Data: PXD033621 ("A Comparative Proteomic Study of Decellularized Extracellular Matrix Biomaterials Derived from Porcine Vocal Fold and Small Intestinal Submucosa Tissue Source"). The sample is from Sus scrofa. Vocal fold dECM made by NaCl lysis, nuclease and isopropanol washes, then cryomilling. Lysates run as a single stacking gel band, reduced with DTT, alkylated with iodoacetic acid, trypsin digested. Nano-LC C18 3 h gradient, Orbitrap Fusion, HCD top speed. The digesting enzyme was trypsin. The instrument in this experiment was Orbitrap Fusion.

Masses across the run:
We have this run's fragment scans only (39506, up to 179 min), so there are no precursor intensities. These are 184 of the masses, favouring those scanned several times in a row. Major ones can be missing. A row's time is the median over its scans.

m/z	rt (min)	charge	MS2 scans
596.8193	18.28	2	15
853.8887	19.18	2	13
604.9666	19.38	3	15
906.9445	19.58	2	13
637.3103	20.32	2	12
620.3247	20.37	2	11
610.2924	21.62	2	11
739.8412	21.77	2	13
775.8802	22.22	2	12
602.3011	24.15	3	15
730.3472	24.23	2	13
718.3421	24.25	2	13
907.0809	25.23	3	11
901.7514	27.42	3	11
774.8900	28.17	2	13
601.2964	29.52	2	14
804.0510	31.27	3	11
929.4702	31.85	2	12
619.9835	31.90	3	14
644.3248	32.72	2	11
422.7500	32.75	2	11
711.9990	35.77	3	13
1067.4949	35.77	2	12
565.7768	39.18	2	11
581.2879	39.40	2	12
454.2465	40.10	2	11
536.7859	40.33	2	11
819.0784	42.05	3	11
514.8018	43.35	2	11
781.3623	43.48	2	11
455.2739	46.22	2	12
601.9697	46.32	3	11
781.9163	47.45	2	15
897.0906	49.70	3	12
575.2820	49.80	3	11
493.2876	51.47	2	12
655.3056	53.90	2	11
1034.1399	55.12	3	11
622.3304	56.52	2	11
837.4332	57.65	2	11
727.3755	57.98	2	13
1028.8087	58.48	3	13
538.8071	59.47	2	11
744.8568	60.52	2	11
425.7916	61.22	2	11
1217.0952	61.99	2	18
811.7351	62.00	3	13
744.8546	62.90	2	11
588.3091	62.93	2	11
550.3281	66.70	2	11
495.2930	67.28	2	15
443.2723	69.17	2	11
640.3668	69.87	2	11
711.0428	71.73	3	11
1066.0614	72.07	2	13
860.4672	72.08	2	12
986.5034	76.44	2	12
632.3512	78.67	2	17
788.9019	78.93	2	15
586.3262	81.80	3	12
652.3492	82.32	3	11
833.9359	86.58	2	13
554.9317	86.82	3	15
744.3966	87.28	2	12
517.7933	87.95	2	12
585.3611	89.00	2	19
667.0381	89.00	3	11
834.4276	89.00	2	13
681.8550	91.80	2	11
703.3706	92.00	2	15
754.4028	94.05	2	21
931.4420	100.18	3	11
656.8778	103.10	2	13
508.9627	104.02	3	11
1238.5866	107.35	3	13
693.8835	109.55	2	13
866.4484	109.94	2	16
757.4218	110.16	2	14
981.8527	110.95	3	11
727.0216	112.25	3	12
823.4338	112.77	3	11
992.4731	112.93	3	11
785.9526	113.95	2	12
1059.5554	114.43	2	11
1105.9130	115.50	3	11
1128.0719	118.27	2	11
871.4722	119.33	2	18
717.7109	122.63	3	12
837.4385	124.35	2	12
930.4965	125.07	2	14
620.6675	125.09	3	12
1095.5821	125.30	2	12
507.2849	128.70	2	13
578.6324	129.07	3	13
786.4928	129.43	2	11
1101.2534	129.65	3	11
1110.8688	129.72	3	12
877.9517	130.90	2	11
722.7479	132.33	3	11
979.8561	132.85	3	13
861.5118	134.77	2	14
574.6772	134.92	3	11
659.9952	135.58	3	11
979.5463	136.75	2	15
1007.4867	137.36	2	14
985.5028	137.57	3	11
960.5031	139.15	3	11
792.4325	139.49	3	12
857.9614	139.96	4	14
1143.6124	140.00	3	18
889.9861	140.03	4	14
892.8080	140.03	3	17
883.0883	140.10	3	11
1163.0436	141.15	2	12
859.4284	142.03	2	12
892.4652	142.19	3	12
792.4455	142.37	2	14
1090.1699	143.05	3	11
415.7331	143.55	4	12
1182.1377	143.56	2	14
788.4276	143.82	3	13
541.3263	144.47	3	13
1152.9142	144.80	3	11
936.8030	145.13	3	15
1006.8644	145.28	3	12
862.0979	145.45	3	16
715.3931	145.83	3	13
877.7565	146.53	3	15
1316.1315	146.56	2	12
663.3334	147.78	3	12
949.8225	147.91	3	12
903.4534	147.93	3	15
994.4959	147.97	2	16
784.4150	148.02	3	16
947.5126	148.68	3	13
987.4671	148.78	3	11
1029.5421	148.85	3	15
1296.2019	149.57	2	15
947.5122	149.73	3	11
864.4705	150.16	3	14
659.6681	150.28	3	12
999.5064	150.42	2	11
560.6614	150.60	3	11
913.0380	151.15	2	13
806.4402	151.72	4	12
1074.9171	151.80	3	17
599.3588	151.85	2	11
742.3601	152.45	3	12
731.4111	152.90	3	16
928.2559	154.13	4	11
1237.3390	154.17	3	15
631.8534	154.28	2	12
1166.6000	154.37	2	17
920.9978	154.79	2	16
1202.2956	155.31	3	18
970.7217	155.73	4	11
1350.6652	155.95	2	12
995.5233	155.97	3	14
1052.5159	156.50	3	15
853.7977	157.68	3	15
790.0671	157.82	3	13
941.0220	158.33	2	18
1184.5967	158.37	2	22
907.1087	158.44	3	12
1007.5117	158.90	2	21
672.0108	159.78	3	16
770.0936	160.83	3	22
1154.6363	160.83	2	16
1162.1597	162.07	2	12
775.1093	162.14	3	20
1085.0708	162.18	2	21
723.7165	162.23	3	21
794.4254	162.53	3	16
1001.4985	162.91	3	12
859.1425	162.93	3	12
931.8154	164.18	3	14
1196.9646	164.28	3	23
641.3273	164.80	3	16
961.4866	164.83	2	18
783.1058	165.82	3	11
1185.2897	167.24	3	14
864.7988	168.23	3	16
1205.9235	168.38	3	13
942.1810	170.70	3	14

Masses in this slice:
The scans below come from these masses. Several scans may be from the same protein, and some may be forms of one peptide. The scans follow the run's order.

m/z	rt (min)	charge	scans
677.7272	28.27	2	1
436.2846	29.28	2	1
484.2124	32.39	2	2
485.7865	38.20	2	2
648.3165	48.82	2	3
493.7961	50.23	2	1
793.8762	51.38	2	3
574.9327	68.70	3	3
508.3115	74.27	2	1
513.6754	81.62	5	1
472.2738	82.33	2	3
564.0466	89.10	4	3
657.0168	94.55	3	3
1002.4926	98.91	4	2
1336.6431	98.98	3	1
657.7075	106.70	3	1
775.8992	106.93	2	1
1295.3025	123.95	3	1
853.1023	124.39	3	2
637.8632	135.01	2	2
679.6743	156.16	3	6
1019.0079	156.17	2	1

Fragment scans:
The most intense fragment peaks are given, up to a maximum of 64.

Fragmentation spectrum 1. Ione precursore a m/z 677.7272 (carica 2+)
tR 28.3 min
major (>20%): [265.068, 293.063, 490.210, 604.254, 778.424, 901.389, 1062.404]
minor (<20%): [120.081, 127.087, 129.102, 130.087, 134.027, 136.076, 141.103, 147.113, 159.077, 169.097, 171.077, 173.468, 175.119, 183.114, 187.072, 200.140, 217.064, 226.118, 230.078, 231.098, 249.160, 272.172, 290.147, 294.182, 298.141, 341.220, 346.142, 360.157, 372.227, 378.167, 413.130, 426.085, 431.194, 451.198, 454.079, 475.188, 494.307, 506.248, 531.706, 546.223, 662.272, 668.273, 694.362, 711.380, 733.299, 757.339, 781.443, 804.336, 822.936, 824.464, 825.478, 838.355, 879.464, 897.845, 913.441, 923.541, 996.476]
Potential peptides:
* C[Carboxymethyl]MC[Carboxymethyl]PAENPGC[Carboxymethyl]R (confidence 0.99)
Source protein: Fibulin-5 (FBLN5, A0A8D1IY11)
Interpreted peaks: y8 (901.389) | a2 (265.068) | b2 (293.063) | y9 (1062.404) | y4 (490.210) | y5 (604.254) | y6 (733.299) | y8(2+) (451.198) | y7 (804.336) | y9(2+) (531.706) | a1 (134.027) | y1 (175.119) | internal PAE (298.141) | b3 (454.079) | internal PA-28 (141.103) | internal PA (169.097) | a3 (426.085)

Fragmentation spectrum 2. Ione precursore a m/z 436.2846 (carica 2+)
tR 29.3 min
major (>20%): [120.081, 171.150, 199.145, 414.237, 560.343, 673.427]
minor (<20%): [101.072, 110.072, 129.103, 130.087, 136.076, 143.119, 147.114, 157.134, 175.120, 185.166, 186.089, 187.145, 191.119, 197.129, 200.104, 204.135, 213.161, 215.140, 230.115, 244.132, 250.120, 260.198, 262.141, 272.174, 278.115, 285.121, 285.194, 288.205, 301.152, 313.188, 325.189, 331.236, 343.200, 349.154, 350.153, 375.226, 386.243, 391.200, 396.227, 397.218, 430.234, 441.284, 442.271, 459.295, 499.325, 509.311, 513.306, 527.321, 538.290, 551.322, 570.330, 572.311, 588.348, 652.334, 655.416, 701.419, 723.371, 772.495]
Potential peptides:
* VVLTQAIK (confidence 0.99)
Source protein: Protein transport protein Sec31A (SEC31A, A0A4X1TIM3)
Interpreted peaks: a2 (171.150) | y6 (673.427) | internal LTQA (414.237) | y5 (560.343) | b2 (199.145) | internal TQA (301.152) | y1 (147.114) | y1-18 (129.103) | y3 (331.236) | y7 (772.495) | y2 (260.198) | internal LTQ (343.200) | internal LTQ-18 (325.189) | y4 (459.295) | y4-17 (442.271) | y1-17 (130.087) | internal TQ (230.115) | internal VL-28 (185.166) | y6-18 (655.416) | internal QA (200.104) | internal QAI (313.188) | immonium Q (101.072) | y4-18 (441.284) | internal LT-18 (197.129) | internal LT (215.140) | internal LT-28 (187.145) | internal VL (213.161)
Probably co-isolated: FANYIDK/2 at m/z 435.72, with y2 (262.141) | y3 (375.226) | y4 (538.290) | y5 (652.334) | y6 (723.371)

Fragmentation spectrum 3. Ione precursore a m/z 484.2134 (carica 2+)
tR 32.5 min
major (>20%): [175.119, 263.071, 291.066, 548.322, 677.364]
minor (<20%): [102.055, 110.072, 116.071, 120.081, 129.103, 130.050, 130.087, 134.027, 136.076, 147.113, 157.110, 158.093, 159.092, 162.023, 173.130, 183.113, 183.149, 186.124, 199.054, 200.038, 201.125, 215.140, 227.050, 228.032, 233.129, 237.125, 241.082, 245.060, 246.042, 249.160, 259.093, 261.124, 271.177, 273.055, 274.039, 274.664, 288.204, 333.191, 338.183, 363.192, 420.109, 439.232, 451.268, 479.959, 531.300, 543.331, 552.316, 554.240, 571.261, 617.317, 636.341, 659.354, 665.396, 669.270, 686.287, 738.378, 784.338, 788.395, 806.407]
Potential peptides:
* C[Carboxymethyl]EEPYLR (confidence 0.99)
Source protein: Fibulin-5 (FBLN5, A0A8D1IY11)
Interpreted peaks: y4 (548.322) | a2 (263.071) | y5 (677.364) | b2 (291.066) | y1 (175.119) | immonium Y (136.076) | y4(2+) (274.664) | a1 (134.027) | y5-18 (659.354) | y3 (451.268) | y2 (288.204) | b2-18 (273.055) | immonium E (102.055) | y6 (806.407) | internal PY-28 (233.129) | internal EE-18 (241.082) | y6-18 (788.395) | internal PY (261.124) | y2-17 (271.177) | y1-17 (158.093) | internal EE (259.093) | b3 (420.109) | y1-18 (157.110)

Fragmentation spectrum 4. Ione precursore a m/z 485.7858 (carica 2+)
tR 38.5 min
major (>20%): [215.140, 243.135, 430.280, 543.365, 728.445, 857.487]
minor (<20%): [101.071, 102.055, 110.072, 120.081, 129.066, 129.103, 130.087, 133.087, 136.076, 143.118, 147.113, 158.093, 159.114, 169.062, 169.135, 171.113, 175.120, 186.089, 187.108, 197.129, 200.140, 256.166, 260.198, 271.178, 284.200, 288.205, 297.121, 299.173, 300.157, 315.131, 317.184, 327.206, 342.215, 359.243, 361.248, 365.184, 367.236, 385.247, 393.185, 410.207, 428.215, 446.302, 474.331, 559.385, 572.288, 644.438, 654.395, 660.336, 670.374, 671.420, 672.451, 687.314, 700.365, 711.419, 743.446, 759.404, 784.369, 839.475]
Potential peptides:
* LEGQLAALR (confidence 0.99)
Source protein: Sad1 and UNC84 domain containing 2 (SUN2, A0A8W4FNM2)
Interpreted peaks: y7 (728.445) | a2 (215.140) | y5 (543.365) | y4 (430.280) | y8 (857.487) | b2 (243.135) | y1 (175.120) | y3 (359.243) | internal EGQ-18 (297.121) | y6 (671.420) | y7-17 (711.419) | internal GQ (186.089) | immonium E (102.055) | y8-18 (839.475) | y2 (288.205) | internal GQL (299.173) | b3 (300.157) | y2-17 (271.178) | internal EGQ (315.131) | b4-18 (410.207) | immonium Q (101.071) | y3-17 (342.215) | y1-17 (158.093) | y6-17 (654.395) | b4 (428.215) | internal LAA (256.166)

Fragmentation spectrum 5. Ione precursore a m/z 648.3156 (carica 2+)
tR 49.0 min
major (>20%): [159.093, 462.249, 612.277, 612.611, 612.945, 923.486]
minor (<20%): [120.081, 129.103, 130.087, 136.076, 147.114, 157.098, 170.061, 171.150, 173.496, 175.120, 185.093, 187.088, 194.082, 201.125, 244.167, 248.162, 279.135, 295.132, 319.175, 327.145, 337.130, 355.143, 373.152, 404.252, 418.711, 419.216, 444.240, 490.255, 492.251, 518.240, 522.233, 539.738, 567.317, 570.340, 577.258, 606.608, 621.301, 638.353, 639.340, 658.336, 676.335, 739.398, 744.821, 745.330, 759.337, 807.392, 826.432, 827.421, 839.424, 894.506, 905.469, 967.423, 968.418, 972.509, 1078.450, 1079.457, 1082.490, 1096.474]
Potential peptides:
* EGWPSTAYGVTK (confidence 0.99)
Source protein: Carbonyl reductase (NADPH) (CBR1, A0A8D0RR89)
Interpreted peaks: y9 (923.486) | immonium W (159.093) | y9(2+) (462.249) | y8 (826.432) | y7 (739.398) | y1-18 (129.103) | y5 (567.317) | y6 (638.353) | y4 (404.252) | immonium Y (136.076) | y1 (147.114) | b3-18 (355.143) | y9-18 (905.469) | b3 (373.152) | y2 (248.162) | y1-17 (130.087)

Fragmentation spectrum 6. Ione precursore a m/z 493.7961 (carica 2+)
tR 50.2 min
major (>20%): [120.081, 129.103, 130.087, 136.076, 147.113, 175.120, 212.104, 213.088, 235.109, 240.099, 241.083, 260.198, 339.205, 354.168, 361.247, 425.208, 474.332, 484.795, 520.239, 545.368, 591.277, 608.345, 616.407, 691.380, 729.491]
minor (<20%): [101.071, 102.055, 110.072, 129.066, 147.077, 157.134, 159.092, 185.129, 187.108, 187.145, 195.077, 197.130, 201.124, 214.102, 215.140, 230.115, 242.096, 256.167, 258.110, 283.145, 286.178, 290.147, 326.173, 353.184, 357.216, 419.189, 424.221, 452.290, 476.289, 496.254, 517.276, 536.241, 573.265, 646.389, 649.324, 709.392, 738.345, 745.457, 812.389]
Potential peptides:
* QELAALTLK (confidence 0.99)
Source protein: Sad1 and UNC84 domain containing 2 (SUN2, A0A8W4FNM2)
Interpreted peaks: y6 (616.407) | p-18(2+) (484.795) | y5 (545.368) | y1-18 (129.103) | y1 (147.113) | y7 (729.491) | b3-17 (354.168) | y3 (361.247) | y2 (260.198) | y1-17 (130.087) | y4 (474.332) | b6-18 (608.345) | b2-18 (240.099) | b4-17 (425.208) | b2-17 (241.083) | a2 (230.115) | b2 (258.110) | internal LA (185.129) | internal LA-28 (157.134) | b7-18 (709.392) | a1 (101.071) | internal ALT (286.178) | internal AALT (357.216) | b4-18 (424.221) | immonium E (102.055) | b3-18 (353.184) | internal LT (215.140) | internal LT-28 (187.145) | internal LAA (256.167) | internal LT-18 (197.130)

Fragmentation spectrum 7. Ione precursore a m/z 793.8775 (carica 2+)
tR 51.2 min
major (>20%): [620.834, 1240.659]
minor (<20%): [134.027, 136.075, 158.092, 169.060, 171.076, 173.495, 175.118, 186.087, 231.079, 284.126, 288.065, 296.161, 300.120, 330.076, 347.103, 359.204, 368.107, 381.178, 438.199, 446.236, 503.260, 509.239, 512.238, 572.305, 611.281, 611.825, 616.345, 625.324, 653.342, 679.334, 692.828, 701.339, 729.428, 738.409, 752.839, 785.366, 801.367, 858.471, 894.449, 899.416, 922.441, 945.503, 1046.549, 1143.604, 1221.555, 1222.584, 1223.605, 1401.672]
Potential peptides:
* NAC[Carboxymethyl]PPTSELLGSPSR (confidence 0.99)
Source protein: Glutathione peroxidase (A0A8D1AC90)
Interpreted peaks: y12(2+) (620.834) | y12 (1240.659) | y11 (1143.604) | b3 (347.103) | y5 (503.260) | y9 (945.503) | y11(2+) (572.305) | y10 (1046.549) | y6 (616.345) | b2 (186.087) | y7 (729.428) | y13 (1401.672) | y3 (359.204) | a2 (158.092) | y12-18(2+) (611.825) | y8 (858.471) | b3-17 (330.076) | y13(2+) (701.339) | y4 (446.236) | y1 (175.118) | p-17(2+) (785.366) | internal PPT (296.161) | internal PPTSE (512.238) | b2-17 (169.060) | internal PPTSEL (625.324) | y13-17(2+) (692.828)

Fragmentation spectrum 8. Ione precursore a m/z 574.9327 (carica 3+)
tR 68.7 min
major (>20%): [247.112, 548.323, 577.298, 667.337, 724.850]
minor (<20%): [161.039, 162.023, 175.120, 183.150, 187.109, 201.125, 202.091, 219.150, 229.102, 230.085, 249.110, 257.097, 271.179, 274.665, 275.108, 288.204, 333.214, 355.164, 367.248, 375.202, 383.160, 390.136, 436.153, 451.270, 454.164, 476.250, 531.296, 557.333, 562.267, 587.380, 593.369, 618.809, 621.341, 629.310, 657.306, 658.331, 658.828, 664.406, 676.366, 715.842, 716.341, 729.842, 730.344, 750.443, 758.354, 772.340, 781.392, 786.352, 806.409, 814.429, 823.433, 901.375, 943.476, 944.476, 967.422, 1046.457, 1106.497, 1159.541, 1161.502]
Relative to scan 3, this peptide measures about 755.36 Da heavier. The peaks in common include scan 3's y1, y2, y3, y4, y4(2+) and y6.
Potential peptides:
* C[Carboxymethyl]IDPIRC[Carboxymethyl]EEPYLR (confidence 0.99)
Source protein: Fibulin-5 (FBLN5, A0A8D1IY11)
Interpreted peaks: y10(2+) (667.337) | a2 (247.112) | y11(2+) (724.850) | y4 (548.323) | internal PIRC[Carboxymethyl]EE (786.352) | y1 (175.120) | y10-17(2+) (658.828) | b2 (275.108) | y7 (967.422) | y11-17(2+) (716.341) | y10-18(2+) (658.331) | y4(2+) (274.665) | y8(2+) (562.267) | y9(2+) (618.809) | internal PIRC[Carboxymethyl]E (657.306) | y3 (451.270) | y12(2+) (781.392) | b2-18 (257.097) | b3 (390.136) | y2 (288.204) | y11-18(2+) (715.842) | y8-17 (1106.497) | y2-17 (271.179) | y4-17 (531.296) | y6 (806.409) | internal PIR (367.248)

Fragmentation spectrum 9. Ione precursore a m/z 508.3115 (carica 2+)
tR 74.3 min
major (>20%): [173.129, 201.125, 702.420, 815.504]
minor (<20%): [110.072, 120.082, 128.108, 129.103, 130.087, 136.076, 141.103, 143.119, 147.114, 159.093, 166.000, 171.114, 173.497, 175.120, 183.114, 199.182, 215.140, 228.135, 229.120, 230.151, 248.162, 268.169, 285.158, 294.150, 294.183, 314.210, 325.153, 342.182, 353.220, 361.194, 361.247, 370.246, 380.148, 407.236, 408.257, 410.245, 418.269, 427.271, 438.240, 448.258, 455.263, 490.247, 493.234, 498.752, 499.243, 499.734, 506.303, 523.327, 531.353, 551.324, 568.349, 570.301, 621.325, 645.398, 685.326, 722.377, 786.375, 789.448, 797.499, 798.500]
Potential peptides:
* SLLGNLGITK (confidence 0.99)
Source protein: Alpha-1-antitrypsin (SERPINA1, P50447)
Interpreted peaks: a2 (173.129) | b2 (201.125) | y8 (815.504) | y7 (702.420) | y1-18 (129.103) | y1 (147.114) | y4 (418.269) | y2 (248.162) | y6 (645.398) | y1-17 (130.087) | internal LGN (285.158) | y5 (531.353) | y2-18 (230.151) | y3 (361.247) | b2-18 (183.114) | internal GNLG (342.182) | internal LG (171.114) | y8(2+) (408.257) | internal LG-28 (143.119) | y8-18 (797.499) | internal IT (215.140) | b4-18 (353.220) | b3 (314.210) | internal NL (228.135)

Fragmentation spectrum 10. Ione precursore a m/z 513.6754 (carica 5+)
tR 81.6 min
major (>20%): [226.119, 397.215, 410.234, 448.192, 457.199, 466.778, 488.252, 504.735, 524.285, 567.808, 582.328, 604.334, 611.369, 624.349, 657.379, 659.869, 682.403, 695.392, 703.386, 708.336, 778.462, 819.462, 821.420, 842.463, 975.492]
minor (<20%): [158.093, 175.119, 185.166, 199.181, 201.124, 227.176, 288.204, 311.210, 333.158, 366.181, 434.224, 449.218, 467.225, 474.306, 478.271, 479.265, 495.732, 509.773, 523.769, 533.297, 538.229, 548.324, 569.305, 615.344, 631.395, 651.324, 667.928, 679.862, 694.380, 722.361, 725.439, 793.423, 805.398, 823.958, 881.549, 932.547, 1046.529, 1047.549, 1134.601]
Potential peptides:
* AVGHLDDLPGALSALSDLHAHK[Carboxymethyl]LR (confidence 0.75)
Source protein: Hemoglobin subunit alpha (HBA, P01965) (or a close relative), if the peptide is right
Interpreted peaks: y9(2+) (567.808) | b8 (821.420) | y12(2+) (703.386) | y10(2+) (624.349) | b7 (708.336) | y5 (682.403) | y4 (611.369) | y11(2+) (659.869) | y6 (819.462) | y7(2+) (466.778) | y6(2+) (410.234) | internal PGA (226.119) | b10 (975.492) | b10(2+) (488.252) | y8(2+) (524.285) | y1 (175.119) | b11 (1046.529) | y15(2+) (823.958) | y10-18(2+) (615.344) | b11(2+) (523.769) | y9 (1134.601) | y3 (474.306) | internal HLD (366.181) | a8 (793.423) | y2 (288.204) | y1-17 (158.093) | internal LS (201.124) | y7 (932.547) | y12-18(2+) (694.380)

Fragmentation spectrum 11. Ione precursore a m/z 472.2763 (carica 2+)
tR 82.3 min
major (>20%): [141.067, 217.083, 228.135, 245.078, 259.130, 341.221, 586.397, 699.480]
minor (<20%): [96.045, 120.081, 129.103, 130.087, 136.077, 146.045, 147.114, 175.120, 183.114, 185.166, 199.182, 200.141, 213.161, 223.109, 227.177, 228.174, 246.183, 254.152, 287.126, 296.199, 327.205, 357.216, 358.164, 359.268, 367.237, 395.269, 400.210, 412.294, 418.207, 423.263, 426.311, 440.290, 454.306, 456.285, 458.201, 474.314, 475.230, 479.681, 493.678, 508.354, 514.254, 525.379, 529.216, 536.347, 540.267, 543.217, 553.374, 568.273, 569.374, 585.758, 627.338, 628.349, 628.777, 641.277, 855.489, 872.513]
Potential peptides:
* [Formyl]-ESILGGVLK (confidence 0.35)
* ES[Formyl]ILGGVLK (confidence 0.15)
* [Formyl]-ESILGGLVK (confidence 0.05)
Source protein: Dedicator of cytokinesis 7 (A0A8D1K965), if the peptide is right
Interpreted peaks for the first candidate: b2 (245.078) | y7 (699.480) | y6 (586.397) | internal ILGG (341.221) | a2 (217.083) | internal LGG (228.135) | y1 (147.114) | y3 (359.268) | internal LGGV (327.205) | y1-17 (130.087) | b3 (358.164) | y1-18 (129.103) | y5-17 (456.285) | internal IL (227.177) | internal IL-28 (199.182) | internal VL-28 (185.166) | y6-17 (569.374) | internal VL (213.161)

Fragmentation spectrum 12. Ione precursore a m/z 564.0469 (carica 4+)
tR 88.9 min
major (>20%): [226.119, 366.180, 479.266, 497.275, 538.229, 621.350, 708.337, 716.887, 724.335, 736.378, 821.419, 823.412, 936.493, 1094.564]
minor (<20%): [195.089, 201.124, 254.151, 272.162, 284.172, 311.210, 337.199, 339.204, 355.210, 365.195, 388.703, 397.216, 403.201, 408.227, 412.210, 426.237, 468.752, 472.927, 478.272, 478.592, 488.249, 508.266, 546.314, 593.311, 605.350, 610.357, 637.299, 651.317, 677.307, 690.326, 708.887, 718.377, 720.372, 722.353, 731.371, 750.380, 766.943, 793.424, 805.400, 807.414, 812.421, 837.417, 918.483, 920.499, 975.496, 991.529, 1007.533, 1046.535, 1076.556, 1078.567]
Potential peptides:
* AVGHLDDLPGALSALSDLH[Oxidation]AHK (confidence 0.90)
Source protein: Hemoglobin subunit alpha (HBA, P01965) (or a close relative)
Interpreted peaks: y7 (823.412) | b7 (708.337) | b8 (821.419) | internal PGA (226.119) | y6 (736.378) | y10 (1094.564) | internal PGALSA (497.275) | y8 (936.493) | y14(2+) (716.887) | y5 (621.350) | internal HLD (366.180) | y7-18 (805.400) | internal LPGA (339.204) | a8 (793.424) | y9 (1007.533) | y4 (508.266) | internal LS (201.124) | y7(2+) (412.210) | b4 (365.195) | internal PGALS (426.237) | internal ALS-18 (254.151) | y8(2+) (468.752) | b7-18 (690.326) | y3 (355.210) | y2 (284.172) | b11 (1046.535) | b6 (593.311) | y3-18 (337.199) | y10-18 (1076.556) | internal ALS (272.162) | b10 (975.496) | y7-18(2+) (403.201) | b10(2+) (488.249) | internal GH (195.089)

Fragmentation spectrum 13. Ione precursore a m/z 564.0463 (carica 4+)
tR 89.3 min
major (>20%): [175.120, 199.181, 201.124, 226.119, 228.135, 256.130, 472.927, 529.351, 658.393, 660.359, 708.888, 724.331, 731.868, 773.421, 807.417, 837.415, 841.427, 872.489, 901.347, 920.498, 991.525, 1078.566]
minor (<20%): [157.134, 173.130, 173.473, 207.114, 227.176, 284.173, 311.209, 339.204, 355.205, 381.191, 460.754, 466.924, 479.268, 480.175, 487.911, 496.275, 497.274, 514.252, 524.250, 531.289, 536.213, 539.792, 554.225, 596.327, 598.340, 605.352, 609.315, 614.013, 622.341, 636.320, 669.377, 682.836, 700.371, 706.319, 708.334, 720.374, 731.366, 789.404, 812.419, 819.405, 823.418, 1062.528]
Potential peptides:
* AVGH[Oxidation]LDDLPGALSALSDLHAHK (confidence 0.70)
Source protein: Hemoglobin subunit alpha (HBA, P01965) (or a close relative), if the peptide is right
Interpreted peaks: b7 (724.331) | y7 (807.417) | y14(2+) (708.888) | y14(3+) (472.927) | internal LS (201.124) | internal PGA (226.119) | y8 (920.498) | b8 (837.415) | y13(2+) (660.359) | y10 (1078.566) | b3 (228.135) | y9 (991.525) | y6 (720.374) | y10(2+) (539.792) | b7-18 (706.319) | y5 (605.352) | y2 (284.173) | internal LPGA (339.204) | internal PGALSA (497.274) | y3 (355.205) | y8(2+) (460.754) | b4 (381.191) | y14-17(2+) (700.371) | b8-18 (819.405) | y9(2+) (496.275) | b11 (1062.528) | internal LS-28 (173.130) | y7-18 (789.404) | y11(2+) (596.327)

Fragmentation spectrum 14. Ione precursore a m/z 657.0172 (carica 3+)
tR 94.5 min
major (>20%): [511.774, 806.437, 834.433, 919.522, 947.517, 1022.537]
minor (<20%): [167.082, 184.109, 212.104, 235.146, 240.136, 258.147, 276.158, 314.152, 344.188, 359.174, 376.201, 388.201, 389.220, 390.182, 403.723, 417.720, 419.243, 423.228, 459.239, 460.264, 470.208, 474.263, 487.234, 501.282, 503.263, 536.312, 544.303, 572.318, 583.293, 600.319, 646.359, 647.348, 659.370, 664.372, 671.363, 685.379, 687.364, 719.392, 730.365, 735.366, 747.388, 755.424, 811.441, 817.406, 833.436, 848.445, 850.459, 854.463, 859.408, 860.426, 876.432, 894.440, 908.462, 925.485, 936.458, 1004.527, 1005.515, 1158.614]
Potential peptides:
* YVRPGGGFIPNFQLFEK (confidence 0.99)
Source protein: Glutathione peroxidase (A0A8D1AC90)
Interpreted peaks: b8 (834.433) | y8 (1022.537) | a9 (919.522) | a8 (806.437) | b9 (947.517) | y8(2+) (511.774) | y7 (925.485) | b7 (687.364) | y6 (811.441) | internal PN (212.104) | y4 (536.312) | internal PNFQ (487.234) | y3 (423.228) | internal PNFQL (600.319) | y8-17(2+) (503.263) | internal PNF (359.174) | y8-17 (1005.515) | y5 (664.372) | internal PNFQLF (747.388) | b8(2+) (417.720) | b3 (419.243) | y5-17 (647.348) | y2-18 (258.147) | y2 (276.158) | y7-17 (908.462) | b9(2+) (474.263) | internal FQL (389.220) | internal PN-28 (184.109) | a2 (235.146) | b8-17 (817.406) | y8-18 (1004.527) | a7 (659.370) | internal NFQ (390.182) | b7(2+) (344.188) | b11 (1158.614) | y5-18 (646.359)

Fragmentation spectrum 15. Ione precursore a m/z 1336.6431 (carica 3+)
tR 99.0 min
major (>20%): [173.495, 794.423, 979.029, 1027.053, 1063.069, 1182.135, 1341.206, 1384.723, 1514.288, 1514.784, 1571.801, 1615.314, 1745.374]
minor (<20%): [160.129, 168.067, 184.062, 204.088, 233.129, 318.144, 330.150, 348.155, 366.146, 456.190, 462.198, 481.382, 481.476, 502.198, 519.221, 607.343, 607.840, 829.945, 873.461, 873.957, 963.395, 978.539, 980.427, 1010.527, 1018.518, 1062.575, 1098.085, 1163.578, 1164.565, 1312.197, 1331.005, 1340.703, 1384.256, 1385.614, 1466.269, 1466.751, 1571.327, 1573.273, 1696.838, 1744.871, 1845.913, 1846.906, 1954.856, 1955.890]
Potential peptides:
* GPYSNPYSN[Deamidated]PYSGPYPAAAPPLSAPNYPTISRPLIC[Carboxymethyl]R (confidence 0.55)
Source protein: Fibulin-5 (FBLN5, A0A8D1IY11), if the peptide is right
Interpreted peaks: y18(2+) (1027.053) | y28(2+) iso1 (1514.784) | y32(2+) (1745.374) | y13(2+) (794.423) | y28(2+) (1514.288) | y25(2+) iso1 (1341.206) | y19(2+) iso1 (1063.069) | y22(2+) (1182.135) | y30(2+) (1615.314) | y29(2+) (1571.801) | y25(2+) (1340.703) | y24(2+) (1312.197) | y15(2+) iso1 (873.957) | y14(2+) (829.945) | y10(2+) iso1 (607.840) | y15(2+) (873.461) | y20(2+) (1098.085) | y19(2+) (1062.575) | b9-18 (963.395) | internal PYSN (462.198) | internal PYS (348.155) | y31(2+) (1696.838) | y10(2+) (607.343) | b5-17 (502.198) | b3 (318.144) | y34(2+) (1845.913) | b5 (519.221) | y17(2+) (978.539) | internal PYS-18 (330.150)

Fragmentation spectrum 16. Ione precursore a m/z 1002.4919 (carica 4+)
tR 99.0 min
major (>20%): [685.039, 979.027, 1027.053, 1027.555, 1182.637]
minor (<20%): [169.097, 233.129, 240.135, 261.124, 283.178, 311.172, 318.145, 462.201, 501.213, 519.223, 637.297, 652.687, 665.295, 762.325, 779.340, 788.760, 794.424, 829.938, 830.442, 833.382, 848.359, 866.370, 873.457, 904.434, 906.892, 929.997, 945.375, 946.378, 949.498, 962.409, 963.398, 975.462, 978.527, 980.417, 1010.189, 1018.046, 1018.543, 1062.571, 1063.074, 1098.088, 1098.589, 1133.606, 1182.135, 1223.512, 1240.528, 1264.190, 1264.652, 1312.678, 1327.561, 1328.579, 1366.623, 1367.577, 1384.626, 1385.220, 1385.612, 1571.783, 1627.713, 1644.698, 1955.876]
Potential peptides:
* GPYSNPYSNPYSGPYPAAAPPLSAPNYPTISRPLIC[Carboxymethyl]R (confidence 0.90)
Source protein: Fibulin-5 (FBLN5, A0A8D1IY11)
Interpreted peaks: y18(2+) iso1 (1027.555) | y18(2+) (1027.053) | y18(3+) (685.039) | y22(2+) iso1 (1182.637) | y17(2+) iso1 (979.027) | y19(2+) iso1 (1063.074) | y22(2+) (1182.135) | y17(2+) (978.527) | y19(2+) (1062.571) | y20(2+) iso1 (1098.589) | y13(2+) (794.424) | internal PAA (240.135) | y18-17(2+) (1018.543) | y20(2+) (1098.088) | y15(2+) (873.457) | b15 (1644.698) | internal PY-28 (233.129) | internal PAAA (311.172) | b9 (980.417) | y21(2+) (1133.606) | b9-17 (963.398) | y17(3+) (652.687) | y16(2+) (929.997) | internal PA (169.097) | b8 (866.370) | y14(2+) iso1 (830.442) | b11 (1240.528) | y18-18(2+) (1018.046) | b7 (779.340) | b11-17 (1223.512) | b13-17 (1367.577) | y14(2+) (829.938) | internal PYSN (462.201) | b5 (519.223) | internal PYSGPY (665.295) | b9-18 (962.409) | b5-18 (501.213) | b12 (1327.561) | b3 (318.145) | internal PY (261.124) | b8-18 (848.359)

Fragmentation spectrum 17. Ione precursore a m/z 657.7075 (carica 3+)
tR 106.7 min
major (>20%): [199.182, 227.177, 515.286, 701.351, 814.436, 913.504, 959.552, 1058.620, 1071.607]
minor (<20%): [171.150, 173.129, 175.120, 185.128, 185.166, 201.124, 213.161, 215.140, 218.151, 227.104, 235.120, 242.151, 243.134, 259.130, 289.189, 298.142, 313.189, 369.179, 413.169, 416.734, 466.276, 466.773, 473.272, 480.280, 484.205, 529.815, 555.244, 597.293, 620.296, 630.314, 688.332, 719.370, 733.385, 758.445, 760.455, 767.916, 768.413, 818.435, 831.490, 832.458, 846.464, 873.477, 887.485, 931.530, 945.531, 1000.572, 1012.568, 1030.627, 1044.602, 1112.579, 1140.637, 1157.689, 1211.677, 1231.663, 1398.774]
Potential peptides:
* LLLPHWAQVVLADPEAAK (confidence 0.99)
Source protein: Lysosomal acid glucosylceramidase (GBA1, Q70KH2)
Interpreted peaks: y5 (515.286) | y8 (814.436) | y7 (701.351) | b8 (959.552) | b9 (1058.620) | a2 (199.182) | y9 (913.504) | b2 (227.177) | y6 (630.314) | b10 (1157.689) | internal PHWAQ (620.296) | internal PHWAQV (719.370) | internal PEA (298.142) | internal PH (235.120) | internal PE (227.104) | b7 (831.490) | b8(2+) (480.280) | y3 (289.189) | y10 (1012.568) | internal PEAA (369.179) | y14(2+) iso1 (768.413) | internal VL-28 (185.166) | y14(2+) (767.916) | b9(2+) (529.815) | y11 (1140.637) | internal VL (213.161) | y2-17 (201.124) | b6 (760.455) | y2 (218.151) | y12 (1211.677) | internal LA (185.128) | a9 (1030.627) | internal ADPE (413.169)

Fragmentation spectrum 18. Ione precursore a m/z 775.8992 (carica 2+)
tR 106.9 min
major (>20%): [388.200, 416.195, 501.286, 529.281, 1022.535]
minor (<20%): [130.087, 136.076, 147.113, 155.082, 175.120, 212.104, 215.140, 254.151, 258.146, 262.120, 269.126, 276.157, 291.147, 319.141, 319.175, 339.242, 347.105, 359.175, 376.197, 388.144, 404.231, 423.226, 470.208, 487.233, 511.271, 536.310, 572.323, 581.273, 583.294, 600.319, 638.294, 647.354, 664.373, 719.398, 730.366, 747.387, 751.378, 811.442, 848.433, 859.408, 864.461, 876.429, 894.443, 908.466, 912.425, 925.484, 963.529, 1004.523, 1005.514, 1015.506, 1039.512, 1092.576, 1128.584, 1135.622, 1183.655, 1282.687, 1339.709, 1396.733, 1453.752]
Relative to scan 14, the neutral mass is about 418.25 Da lighter. Shared peaks include scan 14's y2, y3, y4, y5, y6, y7 and y8. Moved by the same mass: scan 14's b7 to 269.126 (b4 here), b8 to 416.195 (b5 here), b9 to 529.281 (b6 here).
Potential peptides:
* PGGGFIPNFQLFEK (confidence 0.99)
Source protein: Glutathione peroxidase (A0A8D1AC90)
Interpreted peaks: y8 (1022.535) | b5 (416.195) | a5 (388.200) | a6 (501.286) | b6 (529.281) | y9 (1135.622) | b4 (269.126) | b3 (212.104) | internal PNFQL (600.319) | internal PNFQ (487.233) | y4 (536.310) | internal PNFQLF (747.387) | y13 (1453.752) | y8-17 (1005.514) | y3 (423.226) | y6 (811.442) | b2 (155.082) | y7 (925.484) | y2-18 (258.146) | y1 (147.113) | y10 (1282.687) | y12 (1396.733) | internal GGGF (319.141) | y5 (664.373) | internal PNF (359.175) | y8-18 (1004.523) | b6-18 (511.271) | internal NF (262.120) | y2 (276.157) | y7-17 (908.466) | y11 (1339.709) | b10 (1015.506) | y1-17 (130.087) | b11 (1128.584)

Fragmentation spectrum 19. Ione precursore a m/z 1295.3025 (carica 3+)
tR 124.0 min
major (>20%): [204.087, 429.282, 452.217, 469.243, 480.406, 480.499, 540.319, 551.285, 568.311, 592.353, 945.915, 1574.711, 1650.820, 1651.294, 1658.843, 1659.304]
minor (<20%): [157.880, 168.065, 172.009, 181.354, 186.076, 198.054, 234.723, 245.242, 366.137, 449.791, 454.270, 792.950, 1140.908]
Potential peptides:
* NPSGLVPVLENSQGQLIYESAITC[Carboxymethyl]EYLDEAYPGKK (confidence 0.60)
Source protein: Glutathione S-transferase omega-1 (GSTO1, Q9N1F5), if the peptide is right
Interpreted peaks: b6 (568.311) | b5 (469.243) | y4 (429.282) | b6-17 (551.285) | b5-17 (452.217) | y13 (1574.711) | y5 (592.353) | a6 (540.319) | internal PSGLV (454.270)

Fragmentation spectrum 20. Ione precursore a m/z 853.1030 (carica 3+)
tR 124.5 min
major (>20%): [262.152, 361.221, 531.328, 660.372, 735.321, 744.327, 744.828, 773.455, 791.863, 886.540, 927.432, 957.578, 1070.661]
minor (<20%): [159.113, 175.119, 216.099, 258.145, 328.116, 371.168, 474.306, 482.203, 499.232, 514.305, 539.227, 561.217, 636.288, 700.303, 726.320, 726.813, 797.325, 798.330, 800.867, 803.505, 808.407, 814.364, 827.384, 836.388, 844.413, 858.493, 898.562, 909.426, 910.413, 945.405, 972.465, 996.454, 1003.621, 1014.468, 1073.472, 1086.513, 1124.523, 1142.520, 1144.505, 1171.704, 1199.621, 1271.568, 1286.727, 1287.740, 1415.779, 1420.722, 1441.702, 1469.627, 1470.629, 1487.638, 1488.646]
Potential peptides:
* QGAGGQGGSGGLSQEDTLALLEGLVSR (confidence 0.99)
Source protein: Sad1 and UNC84 domain containing 2 (SUN2, A0A8W4FNM2)
Interpreted peaks: y9 (957.578) | y5 (531.328) | y6 (660.372) | y7 (773.455) | y8 (886.540) | b12 (927.432) | y3 (361.221) | y2 (262.152) | y10 (1070.661) | b17-17 (1470.629) | b14 (1142.520) | b13 (1014.468) | b12-18 (909.426) | y1 (175.119) | b12-17 (910.413) | b17-18 (1469.627) | y4 (474.306) | y12 iso1 (1287.740) | b6 (499.232) | b6-17 (482.203) | y11 (1171.704) | y12 (1286.727) | b13-18 (996.454) | b9 (700.303) | y5-17 (514.305) | b15 (1271.568) | y13 (1415.779) | b11-17 (797.325) | internal GLS (258.145) | b17 iso1 (1488.646) | internal SQ (216.099) | b14-18 (1124.523) | b17 (1487.638) | b5 (371.168) | b7-17 (539.227)

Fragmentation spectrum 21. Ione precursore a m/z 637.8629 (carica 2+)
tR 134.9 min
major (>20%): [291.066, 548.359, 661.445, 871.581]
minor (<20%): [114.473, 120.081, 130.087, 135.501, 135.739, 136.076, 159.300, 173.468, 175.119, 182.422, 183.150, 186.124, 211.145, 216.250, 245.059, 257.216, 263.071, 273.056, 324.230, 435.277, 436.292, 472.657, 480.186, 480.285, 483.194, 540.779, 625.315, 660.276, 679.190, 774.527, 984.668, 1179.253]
Potential peptides:
* EC[Carboxymethyl]LPLIIFLR (confidence 0.99)
Source protein: 40S ribosomal protein S4 (RPS4X, A0A8D0MBB3)
Interpreted peaks: y7 (871.581) | y5 (661.445) | y4 (548.359) | b2 (291.066) | a2 (263.071) | y7(2+) (436.292) | y1 (175.119) | internal LP (211.145) | internal LP-28 (183.150) | y6 (774.527) | y3 (435.277) | y8 (984.668) | immonium F (120.081) | internal LPL (324.230) | b4-18 (483.194) | b2-18 (273.056)

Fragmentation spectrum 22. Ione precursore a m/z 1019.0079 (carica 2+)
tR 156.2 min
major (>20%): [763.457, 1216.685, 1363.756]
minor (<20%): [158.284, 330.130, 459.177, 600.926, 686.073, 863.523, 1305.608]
Potential peptides:
* DDVESQFPAWVSQFLLR (confidence 0.90)
Source protein: Sad1 and UNC84 domain containing 2 (SUN2, A0A8W4FNM2)
Interpreted peaks: y10 (1216.685) | y11 (1363.756) | b4 (459.177) | b3 (330.130)

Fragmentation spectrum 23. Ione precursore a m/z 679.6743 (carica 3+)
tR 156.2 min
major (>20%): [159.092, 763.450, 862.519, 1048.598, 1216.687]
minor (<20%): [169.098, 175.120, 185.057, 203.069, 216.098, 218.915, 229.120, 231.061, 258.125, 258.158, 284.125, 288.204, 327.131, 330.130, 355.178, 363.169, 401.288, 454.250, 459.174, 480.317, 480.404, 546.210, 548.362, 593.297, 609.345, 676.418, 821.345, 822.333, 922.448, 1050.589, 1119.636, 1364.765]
The same neutral mass as scan 22, in a different charge state and at about the same time. Recurring here: that scan's b3, b4 and y10.
Potential peptides:
* DDVESQFPAWVSQFLLR (confidence 0.99)
Source protein: Sad1 and UNC84 domain containing 2 (SUN2, A0A8W4FNM2)
Interpreted peaks: y6 (763.450) | y7 (862.519) | y10 (1216.687) | immonium W (159.092) | y8 (1048.598) | y4 (548.362) | y9 (1119.636) | y5 (676.418) | internal SQ (216.098) | b2 (231.061) | internal PAW (355.178) | y1 (175.120) | b3 (330.130) | b5 (546.210) | internal PA (169.098) | b4 (459.174) | internal SQF (363.169) | internal VE (229.120) | y3 (401.288) | y2 (288.204) | internal AW (258.125) | a2 (203.069) | internal PAWV (454.250)

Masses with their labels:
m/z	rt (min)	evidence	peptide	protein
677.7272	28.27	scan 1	C[Carboxymethyl]MC[Carboxymethyl]PAENPGC[Carboxymethyl]R	FBLN5
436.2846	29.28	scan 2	VVLTQAIK	SEC31A
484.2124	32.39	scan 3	C[Carboxymethyl]EEPYLR	FBLN5
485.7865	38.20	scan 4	LEGQLAALR	SUN2
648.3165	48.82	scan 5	EGWPSTAYGVTK	CBR1
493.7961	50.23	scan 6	QELAALTLK	SUN2
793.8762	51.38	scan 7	NAC[Carboxymethyl]PPTSELLGSPSR	Glutathione peroxidase (A0A8D1AC90)
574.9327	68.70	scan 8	C[Carboxymethyl]IDPIRC[Carboxymethyl]EEPYLR	FBLN5
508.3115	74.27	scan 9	SLLGNLGITK	SERPINA1
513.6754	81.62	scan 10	AVGHLDDLPGALSALSDLHAHK[Carboxymethyl]LR (uncertain)	HBA (or a close relative), if the peptide is right
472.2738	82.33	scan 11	[Formyl]-ESILGGVLK (only a guess)	Dedicator of cytokinesis 7 (A0A8D1K965), if the peptide is right
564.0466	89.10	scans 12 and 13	AVGHLDDLPGALSALSDLH[Oxidation]AHK	HBA (or a close relative)
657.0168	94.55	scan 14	YVRPGGGFIPNFQLFEK	Glutathione peroxidase (A0A8D1AC90)
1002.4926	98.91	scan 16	GPYSNPYSNPYSGPYPAAAPPLSAPNYPTISRPLIC[Carboxymethyl]R	FBLN5
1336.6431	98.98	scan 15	GPYSNPYSN[Deamidated]PYSGPYPAAAPPLSAPNYPTISRPLIC[Carboxymethyl]R (uncertain)	FBLN5, if the peptide is right
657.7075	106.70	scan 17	LLLPHWAQVVLADPEAAK	GBA1
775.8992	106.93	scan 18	PGGGFIPNFQLFEK	Glutathione peroxidase (A0A8D1AC90)
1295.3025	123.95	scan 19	NPSGLVPVLENSQGQLIYESAITC[Carboxymethyl]EYLDEAYPGKK (uncertain)	GSTO1, if the peptide is right
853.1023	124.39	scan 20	QGAGGQGGSGGLSQEDTLALLEGLVSR	SUN2
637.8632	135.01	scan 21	EC[Carboxymethyl]LPLIIFLR	RPS4X
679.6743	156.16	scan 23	DDVESQFPAWVSQFLLR	SUN2
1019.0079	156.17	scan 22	DDVESQFPAWVSQFLLR	SUN2

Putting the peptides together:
- Scans 1, 3, 8 and 16: 4 peptides of Fibulin-5 (FBLN5, A0A8D1IY11). These scans cover residues 93-129, 329-341 and 347-357 of its 463 residues. Scan 15 may belong here too.
- Scans 4, 6, 20, 22 and 23: 4 peptides of Sad1 and UNC84 domain containing 2 (SUN2, A0A8W4FNM2). These scans cover residues 325-351, 448-465 and 485-501 of its 751 residues.
- Scans 7, 14 and 18: 3 peptides of Glutathione peroxidase (A0A8D1AC90). These scans cover residues 122-138 and 155-169 of its 227 residues.